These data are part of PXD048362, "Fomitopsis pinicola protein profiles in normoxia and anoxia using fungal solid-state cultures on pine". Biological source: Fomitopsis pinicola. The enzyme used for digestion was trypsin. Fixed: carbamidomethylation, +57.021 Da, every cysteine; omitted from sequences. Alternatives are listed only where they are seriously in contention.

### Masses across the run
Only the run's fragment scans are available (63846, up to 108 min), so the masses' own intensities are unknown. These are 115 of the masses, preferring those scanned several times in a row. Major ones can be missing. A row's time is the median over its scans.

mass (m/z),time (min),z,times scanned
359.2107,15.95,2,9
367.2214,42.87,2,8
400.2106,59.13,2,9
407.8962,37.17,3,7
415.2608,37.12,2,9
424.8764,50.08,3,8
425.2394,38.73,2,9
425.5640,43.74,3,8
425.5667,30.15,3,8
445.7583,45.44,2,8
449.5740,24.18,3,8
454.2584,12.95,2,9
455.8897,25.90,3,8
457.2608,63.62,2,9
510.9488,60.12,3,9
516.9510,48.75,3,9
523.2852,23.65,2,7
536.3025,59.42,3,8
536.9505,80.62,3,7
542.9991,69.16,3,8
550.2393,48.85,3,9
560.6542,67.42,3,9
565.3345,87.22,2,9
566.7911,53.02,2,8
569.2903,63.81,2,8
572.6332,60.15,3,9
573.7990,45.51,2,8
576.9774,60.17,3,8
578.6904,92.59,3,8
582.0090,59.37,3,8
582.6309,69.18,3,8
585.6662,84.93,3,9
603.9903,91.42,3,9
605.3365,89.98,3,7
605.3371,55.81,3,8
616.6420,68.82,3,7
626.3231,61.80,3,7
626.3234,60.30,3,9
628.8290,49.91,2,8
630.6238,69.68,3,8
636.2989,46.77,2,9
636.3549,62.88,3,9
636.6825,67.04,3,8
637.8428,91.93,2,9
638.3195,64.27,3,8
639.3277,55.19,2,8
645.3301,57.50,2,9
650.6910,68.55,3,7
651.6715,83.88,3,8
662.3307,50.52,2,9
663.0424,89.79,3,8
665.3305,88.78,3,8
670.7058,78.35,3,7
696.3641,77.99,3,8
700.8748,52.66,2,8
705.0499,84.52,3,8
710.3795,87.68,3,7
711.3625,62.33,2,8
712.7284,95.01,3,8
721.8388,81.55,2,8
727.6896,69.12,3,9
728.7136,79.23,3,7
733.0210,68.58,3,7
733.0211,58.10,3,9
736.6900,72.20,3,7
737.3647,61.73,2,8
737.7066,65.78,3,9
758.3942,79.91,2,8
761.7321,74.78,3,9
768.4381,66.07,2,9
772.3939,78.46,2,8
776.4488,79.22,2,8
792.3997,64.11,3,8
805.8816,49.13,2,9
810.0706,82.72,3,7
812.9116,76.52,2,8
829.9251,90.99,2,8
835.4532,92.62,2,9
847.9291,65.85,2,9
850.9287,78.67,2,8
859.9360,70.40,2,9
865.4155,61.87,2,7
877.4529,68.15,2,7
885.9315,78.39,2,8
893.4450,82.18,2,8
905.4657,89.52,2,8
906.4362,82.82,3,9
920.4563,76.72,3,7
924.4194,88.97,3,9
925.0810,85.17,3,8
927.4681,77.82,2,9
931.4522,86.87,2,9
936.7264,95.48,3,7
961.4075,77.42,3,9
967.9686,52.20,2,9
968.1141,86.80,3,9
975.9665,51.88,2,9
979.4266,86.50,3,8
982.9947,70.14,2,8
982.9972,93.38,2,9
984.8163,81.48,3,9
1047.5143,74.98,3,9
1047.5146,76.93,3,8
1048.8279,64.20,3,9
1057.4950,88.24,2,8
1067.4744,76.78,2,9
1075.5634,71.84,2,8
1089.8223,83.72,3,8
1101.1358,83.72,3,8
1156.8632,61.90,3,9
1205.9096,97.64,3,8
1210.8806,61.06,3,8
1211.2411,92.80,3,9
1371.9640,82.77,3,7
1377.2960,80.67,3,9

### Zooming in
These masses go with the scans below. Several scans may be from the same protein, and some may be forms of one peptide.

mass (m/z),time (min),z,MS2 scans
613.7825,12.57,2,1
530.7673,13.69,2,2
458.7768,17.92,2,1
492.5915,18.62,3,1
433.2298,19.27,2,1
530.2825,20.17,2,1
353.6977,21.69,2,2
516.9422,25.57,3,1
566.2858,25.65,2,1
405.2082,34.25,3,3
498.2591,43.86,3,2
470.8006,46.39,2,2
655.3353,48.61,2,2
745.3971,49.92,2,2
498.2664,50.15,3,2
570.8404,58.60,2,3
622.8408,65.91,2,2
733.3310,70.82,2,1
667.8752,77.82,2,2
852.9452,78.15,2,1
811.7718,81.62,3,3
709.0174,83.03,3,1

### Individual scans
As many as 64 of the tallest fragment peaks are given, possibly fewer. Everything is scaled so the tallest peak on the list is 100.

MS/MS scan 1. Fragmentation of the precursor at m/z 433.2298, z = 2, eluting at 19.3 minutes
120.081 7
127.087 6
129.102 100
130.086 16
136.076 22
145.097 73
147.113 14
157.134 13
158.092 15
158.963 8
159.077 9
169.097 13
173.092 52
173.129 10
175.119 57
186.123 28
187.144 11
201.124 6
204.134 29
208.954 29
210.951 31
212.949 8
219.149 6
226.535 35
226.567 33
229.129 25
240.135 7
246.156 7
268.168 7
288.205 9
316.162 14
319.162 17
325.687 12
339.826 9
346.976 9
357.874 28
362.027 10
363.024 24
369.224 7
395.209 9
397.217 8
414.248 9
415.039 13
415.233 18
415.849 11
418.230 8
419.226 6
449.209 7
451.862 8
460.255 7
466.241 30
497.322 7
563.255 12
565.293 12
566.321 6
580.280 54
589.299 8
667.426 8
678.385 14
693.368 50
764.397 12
Peak annotations: [(175.119, "y1"), (466.241, "y4"), (580.280, "y5"), (693.368, "y6"), (764.397, "y7"), (173.092, "b2"), (158.092, "y1-NH3"), (449.209, "y4-NH3"), (563.255, "y5-NH3"), (268.168, "b3-H2O"), (145.097, "a2"), (136.076, "Imm-Y")]
Candidates, best first:
* TALNAGYR	secure, 99%
Protein: Aldo/keto reductase (DAEQUDRAFT_669317, A0A165QKA8, Daedalea quercina)

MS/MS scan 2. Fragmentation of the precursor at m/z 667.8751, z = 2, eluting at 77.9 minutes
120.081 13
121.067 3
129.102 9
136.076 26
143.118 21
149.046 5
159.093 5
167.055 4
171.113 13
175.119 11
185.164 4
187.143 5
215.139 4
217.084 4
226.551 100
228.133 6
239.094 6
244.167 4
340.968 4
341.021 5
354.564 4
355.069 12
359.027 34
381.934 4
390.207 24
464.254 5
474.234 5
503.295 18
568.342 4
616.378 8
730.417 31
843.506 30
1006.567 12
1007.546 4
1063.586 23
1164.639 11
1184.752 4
Peak annotations: [(175.119, "y1"), (390.207, "y3"), (503.295, "y4"), (616.378, "y5"), (730.417, "y6"), (843.506, "y7"), (1006.567, "y8"), (1063.586, "y9"), (1164.639, "y10"), (171.113, "b2"), (474.234, "b5-H2O"), (143.118, "a2"), (244.167, "a3"), (187.143, "int. LT-CO"), (215.139, "int. LT"), (228.133, "int. LN"), (136.076, "Imm-Y")]
Candidates, best first:
* GLTGYLNLISQR	secure, 99%
Protein: Enoyl reductase (ER) domain-containing protein (FOMPIDRAFT_1023311, S8EDX8, Fomitopsis schrenkii)

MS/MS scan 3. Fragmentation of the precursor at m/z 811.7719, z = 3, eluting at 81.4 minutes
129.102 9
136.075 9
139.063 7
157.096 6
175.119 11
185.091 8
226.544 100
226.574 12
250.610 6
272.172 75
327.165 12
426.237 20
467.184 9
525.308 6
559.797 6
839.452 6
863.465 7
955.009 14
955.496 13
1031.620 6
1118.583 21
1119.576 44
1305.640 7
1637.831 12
Peak annotations: [(175.119, "y1"), (272.172, "y2"), (955.009, "y17²⁺"), (426.237, "b5"), (525.308, "b6"), (955.496, "y8-NH3"), (327.165, "int. PQT")]
Candidates, best first:
* VPSAAVPSPQTLEALENLTKDPR	uncertain, 60%
* something else	uncertain, 40%
Protein: Uncharacterized protein (FOMPIDRAFT_130079, S8DZ55, Fomitopsis schrenkii), if the peptide is right

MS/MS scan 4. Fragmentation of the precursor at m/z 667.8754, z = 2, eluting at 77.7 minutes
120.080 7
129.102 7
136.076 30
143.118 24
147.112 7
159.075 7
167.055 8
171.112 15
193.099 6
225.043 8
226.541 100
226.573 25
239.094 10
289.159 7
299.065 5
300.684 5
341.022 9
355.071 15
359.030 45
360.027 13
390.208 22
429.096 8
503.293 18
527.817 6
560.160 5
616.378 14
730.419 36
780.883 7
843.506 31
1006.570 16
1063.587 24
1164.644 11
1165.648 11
Same precursor as scan 2 and at about the same time. The peaks in common include that scan's y3, y4, y5, y6, y7, y8, y9 and y10.
Peak annotations: [(390.208, "y3"), (503.293, "y4"), (616.378, "y5"), (730.419, "y6"), (843.506, "y7"), (1006.570, "y8"), (1063.587, "y9"), (1164.644, "y10"), (171.112, "b2"), (143.118, "a2"), (159.075, "int. TG"), (136.076, "Imm-Y"), (1165.648, "y10 M+1")]
Candidates, best first:
* GLTGYLNLISQR	secure, 99%
Protein: Enoyl reductase (ER) domain-containing protein (FOMPIDRAFT_1023311, S8EDX8, Fomitopsis schrenkii)

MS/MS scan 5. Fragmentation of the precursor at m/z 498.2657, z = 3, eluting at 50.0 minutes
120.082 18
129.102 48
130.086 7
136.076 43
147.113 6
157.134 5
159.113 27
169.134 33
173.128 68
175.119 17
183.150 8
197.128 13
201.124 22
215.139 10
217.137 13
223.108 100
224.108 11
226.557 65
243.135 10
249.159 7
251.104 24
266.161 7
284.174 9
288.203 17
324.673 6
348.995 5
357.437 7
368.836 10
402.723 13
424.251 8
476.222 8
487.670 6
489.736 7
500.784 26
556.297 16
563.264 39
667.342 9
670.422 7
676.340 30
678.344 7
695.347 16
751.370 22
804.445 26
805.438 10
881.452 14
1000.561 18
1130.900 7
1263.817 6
Peak annotations: [(175.119, "y1"), (563.264, "y5"), (676.340, "y6"), (804.445, "y7"), (402.723, "y7²⁺"), (1000.561, "y9"), (500.784, "y9²⁺"), (251.104, "b2"), (556.297, "y10-H2O²⁺"), (223.108, "a2"), (136.076, "Imm-Y")]
Candidates, best first:
* SYIEPVKIGEAMR	secure, 99%
Protein: Enoyl reductase (ER) domain-containing protein (FOMPIDRAFT_1023311, S8EDX8, Fomitopsis schrenkii)

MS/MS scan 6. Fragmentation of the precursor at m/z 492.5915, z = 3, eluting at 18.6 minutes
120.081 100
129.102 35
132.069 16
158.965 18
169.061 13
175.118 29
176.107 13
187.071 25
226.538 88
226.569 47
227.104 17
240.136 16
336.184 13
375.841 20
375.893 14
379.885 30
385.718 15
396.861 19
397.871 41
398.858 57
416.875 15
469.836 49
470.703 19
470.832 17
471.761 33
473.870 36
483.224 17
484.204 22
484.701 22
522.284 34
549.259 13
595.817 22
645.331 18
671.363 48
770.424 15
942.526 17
Peak annotations: [(175.118, "y1"), (671.363, "y6"), (336.184, "y6²⁺"), (770.424, "y7"), (385.718, "y7²⁺"), (942.526, "y9"), (471.761, "y9²⁺"), (522.284, "y10²⁺"), (595.817, "y11²⁺"), (187.071, "b2"), (169.061, "b2-H2O"), (120.081, "Imm-F")]
Candidates, best first:
* EGVFTTAVGHSSKR	secure, 99%
Protein: Uncharacterized protein (FOMPIDRAFT_130079, S8DZ55, Fomitopsis schrenkii)

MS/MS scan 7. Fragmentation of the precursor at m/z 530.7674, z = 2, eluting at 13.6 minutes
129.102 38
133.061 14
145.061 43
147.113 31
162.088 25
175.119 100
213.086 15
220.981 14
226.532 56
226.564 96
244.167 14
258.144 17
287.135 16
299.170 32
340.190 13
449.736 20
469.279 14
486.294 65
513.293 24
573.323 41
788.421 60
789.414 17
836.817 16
Peak annotations: no ion series assigned
Candidates, best first: no confident match

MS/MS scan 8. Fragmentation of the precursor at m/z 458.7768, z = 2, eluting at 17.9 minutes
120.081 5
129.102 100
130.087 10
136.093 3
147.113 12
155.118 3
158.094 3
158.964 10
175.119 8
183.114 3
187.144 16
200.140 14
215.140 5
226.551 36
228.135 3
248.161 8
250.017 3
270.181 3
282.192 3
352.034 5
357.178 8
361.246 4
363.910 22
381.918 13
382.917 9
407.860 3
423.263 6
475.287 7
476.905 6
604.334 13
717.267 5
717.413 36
Peak annotations: no ion series assigned
Candidates, best first: unidentified

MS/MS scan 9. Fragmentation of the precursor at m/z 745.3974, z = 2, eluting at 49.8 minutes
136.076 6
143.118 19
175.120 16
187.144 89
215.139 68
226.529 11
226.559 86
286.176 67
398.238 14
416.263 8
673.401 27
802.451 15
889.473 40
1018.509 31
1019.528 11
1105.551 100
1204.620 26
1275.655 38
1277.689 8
Peak annotations: [(175.120, "y1"), (416.263, "y3"), (673.401, "y6"), (802.451, "y7"), (889.473, "y8"), (1018.509, "y9"), (1105.551, "y10"), (1204.620, "y11"), (1275.655, "y12"), (215.139, "b2"), (286.176, "b3"), (187.144, "a2")]
Candidates, best first:
* TIAVSESESGIQIR	secure, 99%
Protein: Ribosomal eL28/Mak16 domain-containing protein (FOMPIDRAFT_1024274, S8E3R2, Fomitopsis schrenkii)

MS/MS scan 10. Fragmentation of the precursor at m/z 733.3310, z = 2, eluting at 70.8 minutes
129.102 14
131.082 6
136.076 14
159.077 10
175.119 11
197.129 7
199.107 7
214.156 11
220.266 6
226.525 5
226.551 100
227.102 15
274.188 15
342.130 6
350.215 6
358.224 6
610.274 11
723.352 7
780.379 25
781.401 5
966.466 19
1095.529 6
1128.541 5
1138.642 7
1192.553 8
Peak annotations: [(175.119, "y1"), (610.274, "y4"), (723.352, "y5"), (780.379, "y6"), (966.466, "y7"), (1192.553, "y9"), (159.077, "b2"), (131.082, "a2"), (342.130, "int. DPE")]
Candidates, best first:
* SADPEWGLFQCR	secure, 99%
Protein: Uncharacterized protein (FOMPIDRAFT_130079, S8DZ55, Fomitopsis schrenkii)

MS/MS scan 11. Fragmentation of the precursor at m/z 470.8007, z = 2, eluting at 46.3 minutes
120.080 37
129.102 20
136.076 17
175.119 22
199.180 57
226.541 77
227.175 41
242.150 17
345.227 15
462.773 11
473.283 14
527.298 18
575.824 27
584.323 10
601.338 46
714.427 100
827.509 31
Peak annotations: [(175.119, "y1"), (345.227, "y3"), (473.283, "y4"), (601.338, "y5"), (714.427, "y6"), (827.509, "y7"), (227.175, "b2"), (584.323, "y5-NH3"), (199.180, "a2"), (242.150, "int. LQ")]
Candidates, best first:
* ILLQQIGR	secure, 99%
Protein: Uncharacterized protein (FOMPIDRAFT_130079, S8DZ55, Fomitopsis schrenkii)

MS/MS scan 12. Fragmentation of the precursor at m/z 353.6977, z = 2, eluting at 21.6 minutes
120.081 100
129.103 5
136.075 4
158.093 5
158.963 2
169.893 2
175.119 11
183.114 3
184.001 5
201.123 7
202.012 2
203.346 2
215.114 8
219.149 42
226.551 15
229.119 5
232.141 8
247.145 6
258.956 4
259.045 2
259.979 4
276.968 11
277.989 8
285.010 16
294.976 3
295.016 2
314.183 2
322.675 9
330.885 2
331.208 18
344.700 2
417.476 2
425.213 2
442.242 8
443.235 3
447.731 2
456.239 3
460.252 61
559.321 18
Peak annotations: no ion series assigned
Candidates, best first: none found

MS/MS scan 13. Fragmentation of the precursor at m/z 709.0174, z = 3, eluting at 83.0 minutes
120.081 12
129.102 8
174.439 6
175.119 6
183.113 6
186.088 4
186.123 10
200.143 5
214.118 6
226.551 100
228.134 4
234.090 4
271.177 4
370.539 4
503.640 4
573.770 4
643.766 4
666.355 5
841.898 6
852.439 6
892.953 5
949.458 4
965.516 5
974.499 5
Peak annotations: [(175.119, "y1"), (666.355, "y5"), (852.439, "y6"), (965.516, "y7"), (949.458, "y16²⁺"), (228.134, "b2"), (200.143, "a2"), (120.081, "Imm-F")]
Candidates, best first:
* QVNTSEGPFAELWKEYAR	probable, 90%
Protein: Emopamil-binding protein (DAEQUDRAFT_807949, A0A165TPC2, Daedalea quercina)

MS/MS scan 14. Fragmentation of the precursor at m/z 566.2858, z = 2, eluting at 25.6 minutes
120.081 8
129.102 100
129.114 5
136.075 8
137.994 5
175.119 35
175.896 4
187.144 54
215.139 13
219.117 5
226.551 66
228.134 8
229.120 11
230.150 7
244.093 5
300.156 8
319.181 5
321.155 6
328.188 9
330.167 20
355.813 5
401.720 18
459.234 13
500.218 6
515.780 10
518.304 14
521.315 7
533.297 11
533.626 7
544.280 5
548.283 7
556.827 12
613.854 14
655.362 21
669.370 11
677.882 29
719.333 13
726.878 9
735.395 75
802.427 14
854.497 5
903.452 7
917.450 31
Peak annotations: [(175.119, "y1"), (719.333, "y6"), (903.452, "y8"), (229.120, "b2"), (300.156, "b3"), (129.114, "Imm-R")]
Candidates, best first:
* LDAIEDTQAR	uncertain, 55%
* something else	uncertain, 45%
Protein: Uncharacterized protein (FOMPIDRAFT_1127092, S8FID2, Fomitopsis schrenkii), if the peptide is right

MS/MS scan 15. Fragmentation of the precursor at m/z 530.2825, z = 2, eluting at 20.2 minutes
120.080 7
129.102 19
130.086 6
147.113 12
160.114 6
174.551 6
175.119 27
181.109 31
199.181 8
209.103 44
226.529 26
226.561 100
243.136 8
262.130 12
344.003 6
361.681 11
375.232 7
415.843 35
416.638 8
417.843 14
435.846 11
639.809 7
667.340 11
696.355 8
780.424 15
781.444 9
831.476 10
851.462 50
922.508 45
Peak annotations: [(175.119, "y1"), (375.232, "y3"), (667.340, "y5"), (780.424, "y6"), (851.462, "y7"), (209.103, "b2"), (262.130, "b3-H2O"), (181.109, "a2")]
Candidates, best first:
* HAALYETVR	secure, 99%
Protein: Uncharacterized protein (FOMPIDRAFT_130079, S8DZ55, Fomitopsis schrenkii)

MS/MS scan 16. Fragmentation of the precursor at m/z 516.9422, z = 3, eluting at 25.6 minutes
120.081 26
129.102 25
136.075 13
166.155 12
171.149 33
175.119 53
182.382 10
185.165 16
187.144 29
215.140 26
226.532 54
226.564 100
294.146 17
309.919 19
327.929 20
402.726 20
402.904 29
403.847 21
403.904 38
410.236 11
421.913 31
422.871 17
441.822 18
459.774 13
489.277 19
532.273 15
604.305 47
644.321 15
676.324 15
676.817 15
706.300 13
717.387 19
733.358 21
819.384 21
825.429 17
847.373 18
Peak annotations: [(175.119, "y1"), (489.277, "y4"), (604.305, "y5"), (717.387, "y6"), (733.358, "b6"), (294.146, "y5-NH3²⁺"), (120.081, "Imm-F")]
Candidates, best first:
* GFRKEDVIDVNTR	probable, 90%
Protein: P-loop containing nucleoside triphosphate hydrolase protein (FOMPIDRAFT_1030434, S8FFW5, Fomitopsis schrenkii)

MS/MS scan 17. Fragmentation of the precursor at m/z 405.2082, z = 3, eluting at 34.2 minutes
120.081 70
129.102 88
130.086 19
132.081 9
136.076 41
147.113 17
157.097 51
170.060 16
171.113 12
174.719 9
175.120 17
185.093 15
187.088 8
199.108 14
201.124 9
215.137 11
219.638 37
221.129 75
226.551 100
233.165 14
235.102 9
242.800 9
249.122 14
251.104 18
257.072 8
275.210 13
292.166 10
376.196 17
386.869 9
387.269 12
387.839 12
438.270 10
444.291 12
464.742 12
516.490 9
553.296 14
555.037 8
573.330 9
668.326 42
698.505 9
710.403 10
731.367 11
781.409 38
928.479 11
Peak annotations: [(147.113, "y1"), (275.210, "y2"), (438.270, "y3"), (219.638, "y3²⁺"), (553.296, "y4"), (668.326, "y5"), (781.409, "y6"), (928.479, "y7"), (464.742, "y7²⁺"), (376.196, "y9³⁺"), (185.093, "b2"), (129.102, "y1-H2O"), (130.086, "y1-NH3"), (157.097, "a2"), (171.113, "int. PT-CO"), (199.108, "int. PT"), (221.129, "int. TF-CO"), (249.122, "int. TF"), (292.166, "int. YK"), (120.081, "Imm-F"), (136.076, "Imm-Y")]
Candidates, best first:
* SPTFLDDYKK	secure, 99%
Protein: Enoyl reductase (ER) domain-containing protein (FOMPIDRAFT_1023311, S8EDX8, Fomitopsis schrenkii)

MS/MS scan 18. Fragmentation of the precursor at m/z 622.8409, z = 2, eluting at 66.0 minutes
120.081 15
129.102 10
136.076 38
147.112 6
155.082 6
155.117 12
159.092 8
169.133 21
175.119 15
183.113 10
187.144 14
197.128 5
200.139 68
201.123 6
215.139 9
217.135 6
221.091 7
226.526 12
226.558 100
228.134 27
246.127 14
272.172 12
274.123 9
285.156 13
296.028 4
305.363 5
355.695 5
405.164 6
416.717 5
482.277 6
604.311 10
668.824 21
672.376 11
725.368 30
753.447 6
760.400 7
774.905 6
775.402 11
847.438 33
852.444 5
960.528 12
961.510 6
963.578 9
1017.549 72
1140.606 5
Peak annotations: [(175.119, "y1"), (272.172, "y2"), (847.438, "y7"), (960.528, "y8"), (1017.549, "y9"), (228.134, "b2"), (285.156, "b3"), (482.277, "y4-NH3"), (200.139, "a2"), (120.081, "Imm-F")]
Candidates, best first:
* NIGISNFNIPR	secure, 99%
Protein: Aldo/keto reductase (DAEQUDRAFT_669317, A0A165QKA8, Daedalea quercina)

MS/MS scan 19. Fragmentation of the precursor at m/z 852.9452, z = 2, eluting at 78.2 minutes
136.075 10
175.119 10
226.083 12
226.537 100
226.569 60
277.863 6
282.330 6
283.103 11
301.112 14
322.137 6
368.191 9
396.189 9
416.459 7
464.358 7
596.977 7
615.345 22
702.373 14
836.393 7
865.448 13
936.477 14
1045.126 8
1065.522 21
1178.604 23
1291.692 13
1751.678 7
Peak annotations: [(615.345, "y6"), (702.373, "y7"), (865.448, "y8"), (936.477, "y9"), (1065.522, "y10"), (1178.604, "y11"), (1291.692, "y12"), (301.112, "b3"), (226.083, "b2-H2O"), (283.103, "b3-H2O"), (396.189, "b4-H2O"), (322.137, "int. AYS"), (136.075, "Imm-Y")]
Candidates, best first:
* ENGLLLEAYSPLGSNK	secure, 99%
Protein: Aldo/keto reductase (DAEQUDRAFT_669317, A0A165QKA8, Daedalea quercina)

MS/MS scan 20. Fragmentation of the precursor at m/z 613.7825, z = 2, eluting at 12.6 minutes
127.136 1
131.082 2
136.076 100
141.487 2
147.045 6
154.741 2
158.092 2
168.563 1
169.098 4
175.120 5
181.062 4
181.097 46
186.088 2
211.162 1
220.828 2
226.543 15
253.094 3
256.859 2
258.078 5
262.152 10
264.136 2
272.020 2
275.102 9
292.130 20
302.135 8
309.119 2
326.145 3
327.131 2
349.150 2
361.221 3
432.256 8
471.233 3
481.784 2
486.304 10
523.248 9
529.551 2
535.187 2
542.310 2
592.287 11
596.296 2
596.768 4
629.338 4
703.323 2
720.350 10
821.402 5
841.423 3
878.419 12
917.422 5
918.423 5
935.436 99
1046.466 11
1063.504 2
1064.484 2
Peak annotations: [(175.120, "y1"), (262.152, "y2"), (361.221, "y3"), (432.256, "y4"), (592.287, "y5"), (720.350, "y6"), (821.402, "y7"), (878.419, "y8"), (935.436, "y9"), (1063.504, "y10"), (292.130, "b2"), (349.150, "b3"), (158.092, "y1-NH3"), (703.323, "y6-NH3"), (917.422, "y9-H2O"), (918.423, "y9-NH3"), (1046.466, "y10-NH3"), (523.248, "y10-H2O²⁺"), (275.102, "b2-NH3"), (264.136, "a2"), (186.088, "int. QG"), (136.076, "Imm-Y")]
Candidates, best first:
* YQGGTQCAVSR	favoured, 75%
* something else	outside chance, 25%

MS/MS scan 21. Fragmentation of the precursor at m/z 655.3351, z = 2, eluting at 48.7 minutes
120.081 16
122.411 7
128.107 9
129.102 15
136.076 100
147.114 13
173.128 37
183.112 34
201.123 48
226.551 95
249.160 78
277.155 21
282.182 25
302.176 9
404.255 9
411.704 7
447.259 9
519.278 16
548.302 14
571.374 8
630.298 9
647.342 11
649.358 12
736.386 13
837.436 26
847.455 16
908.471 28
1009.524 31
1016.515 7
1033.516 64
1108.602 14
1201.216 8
Peak annotations: [(147.114, "y1"), (404.255, "y4"), (519.278, "y5"), (647.342, "y6"), (847.455, "y8"), (1033.516, "y10"), (277.155, "b2"), (129.102, "y1-H2O"), (249.160, "a2"), (173.128, "int. SL-CO"), (183.112, "int. SL-H2O"), (201.123, "int. SL"), (136.076, "Imm-Y")]
Candidates, best first:
* YLGESLQDGSLK	secure, 99%
Protein: Enoyl reductase (ER) domain-containing protein (FOMPIDRAFT_1023311, S8EDX8, Fomitopsis schrenkii)

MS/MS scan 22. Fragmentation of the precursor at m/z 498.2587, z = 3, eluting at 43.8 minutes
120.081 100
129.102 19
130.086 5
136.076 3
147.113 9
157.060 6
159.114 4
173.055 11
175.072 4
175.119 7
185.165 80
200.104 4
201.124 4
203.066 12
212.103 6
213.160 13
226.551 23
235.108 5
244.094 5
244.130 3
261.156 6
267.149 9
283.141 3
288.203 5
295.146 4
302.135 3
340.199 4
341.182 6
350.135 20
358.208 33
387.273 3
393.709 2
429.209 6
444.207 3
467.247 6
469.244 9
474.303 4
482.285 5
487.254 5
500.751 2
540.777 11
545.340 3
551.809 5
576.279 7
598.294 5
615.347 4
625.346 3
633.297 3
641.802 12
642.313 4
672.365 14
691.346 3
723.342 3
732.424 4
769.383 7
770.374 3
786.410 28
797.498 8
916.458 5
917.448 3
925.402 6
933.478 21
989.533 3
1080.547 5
Peak annotations: [(175.119, "y1"), (288.203, "y2"), (482.285, "y4"), (732.424, "y6"), (989.533, "y8"), (551.809, "y9²⁺"), (625.346, "y10²⁺"), (173.055, "b2"), (244.094, "b3"), (633.297, "b6"), (358.208, "y6-NH3²⁺"), (120.081, "Imm-F")]
Candidates, best first:
* DGAFLEQHLGHIR	secure, 99%
Protein: Uncharacterized protein (FOMPIDRAFT_130079, S8DZ55, Fomitopsis schrenkii)
Probably mixed in: LVSDFFNGKEPNK [z=3] - y1 147.113, b2 213.160, y2 261.156, y4 487.254, y5 615.347, y6 672.365, y7 786.410, y8 933.478, y9 1080.547

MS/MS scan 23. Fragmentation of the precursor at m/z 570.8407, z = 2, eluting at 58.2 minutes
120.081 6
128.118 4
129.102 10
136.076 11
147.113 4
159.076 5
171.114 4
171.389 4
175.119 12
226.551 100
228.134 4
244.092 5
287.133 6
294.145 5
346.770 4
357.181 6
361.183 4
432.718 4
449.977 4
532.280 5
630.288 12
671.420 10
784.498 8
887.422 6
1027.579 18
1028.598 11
Peak annotations: [(175.119, "y1"), (671.420, "y6"), (784.498, "y7"), (1027.579, "y10"), (171.114, "b2"), (228.134, "b3"), (357.181, "b4"), (244.092, "int. GGE")]
Candidates, best first:
* IGGELANVIVR	secure, 99%
Protein: Uncharacterized protein (FOMPIDRAFT_1127092, S8FID2, Fomitopsis schrenkii)

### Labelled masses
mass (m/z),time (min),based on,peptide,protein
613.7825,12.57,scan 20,YQGGTQCAVSR (uncertain),-
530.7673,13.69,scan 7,unknown,-
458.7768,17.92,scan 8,unknown,-
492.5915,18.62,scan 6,EGVFTTAVGHSSKR,Uncharacterized protein (S8DZ55)
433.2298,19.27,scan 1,TALNAGYR,Aldo/keto reductase (A0A165QKA8)
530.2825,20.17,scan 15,HAALYETVR,Uncharacterized protein (S8DZ55)
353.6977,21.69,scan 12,unknown,-
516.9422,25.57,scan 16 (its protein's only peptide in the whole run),GFRKEDVIDVNTR,P-loop containing nucleoside triphosphate hydrolase protein (S8FFW5) (rests on one peptide)
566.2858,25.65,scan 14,LDAIEDTQAR (uncertain),"Uncharacterized protein (S8FID2), if the peptide is right"
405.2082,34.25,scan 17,SPTFLDDYKK,Enoyl reductase (ER) domain-containing protein (S8EDX8)
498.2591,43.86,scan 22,DGAFLEQHLGHIR,Uncharacterized protein (S8DZ55)
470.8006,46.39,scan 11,ILLQQIGR,Uncharacterized protein (S8DZ55)
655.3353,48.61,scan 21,YLGESLQDGSLK,Enoyl reductase (ER) domain-containing protein (S8EDX8)
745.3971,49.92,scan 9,TIAVSESESGIQIR,Ribosomal eL28/Mak16 domain-containing protein (S8E3R2)
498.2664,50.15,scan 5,SYIEPVKIGEAMR,Enoyl reductase (ER) domain-containing protein (S8EDX8)
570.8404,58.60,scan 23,IGGELANVIVR,Uncharacterized protein (S8FID2)
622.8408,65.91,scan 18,NIGISNFNIPR,Aldo/keto reductase (A0A165QKA8)
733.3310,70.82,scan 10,SADPEWGLFQCR,Uncharacterized protein (S8DZ55)
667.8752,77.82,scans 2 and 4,GLTGYLNLISQR,Enoyl reductase (ER) domain-containing protein (S8EDX8)
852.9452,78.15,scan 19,ENGLLLEAYSPLGSNK,Aldo/keto reductase (A0A165QKA8)
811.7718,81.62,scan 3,VPSAAVPSPQTLEALENLTKDPR (uncertain),"Uncharacterized protein (S8DZ55), if the peptide is right"
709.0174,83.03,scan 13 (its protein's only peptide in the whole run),QVNTSEGPFAELWKEYAR,Emopamil-binding protein (A0A165TPC2) (rests on one peptide)

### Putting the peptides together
- Scans 1, 18 and 19: 3 peptides of Aldo/keto reductase (DAEQUDRAFT_669317, A0A165QKA8, Daedalea quercina). These scans cover residues 53-60, 164-174 and 209-224 of its 319 residues.
- Scans 2, 4, 5, 17 and 21: 4 peptides of Enoyl reductase (ER) domain-containing protein (FOMPIDRAFT_1023311, S8EDX8, Fomitopsis schrenkii). These scans cover residues 62-74, 205-214, 259-270 and 291-302 of its 342 residues.
- Scans 6, 10, 11, 15 and 22: 5 peptides of Uncharacterized protein (FOMPIDRAFT_130079, S8DZ55, Fomitopsis schrenkii). These scans cover residues 578-586, 600-607, 680-692, 756-767 and 873-886 of its 918 residues. Scan 3 may belong here too.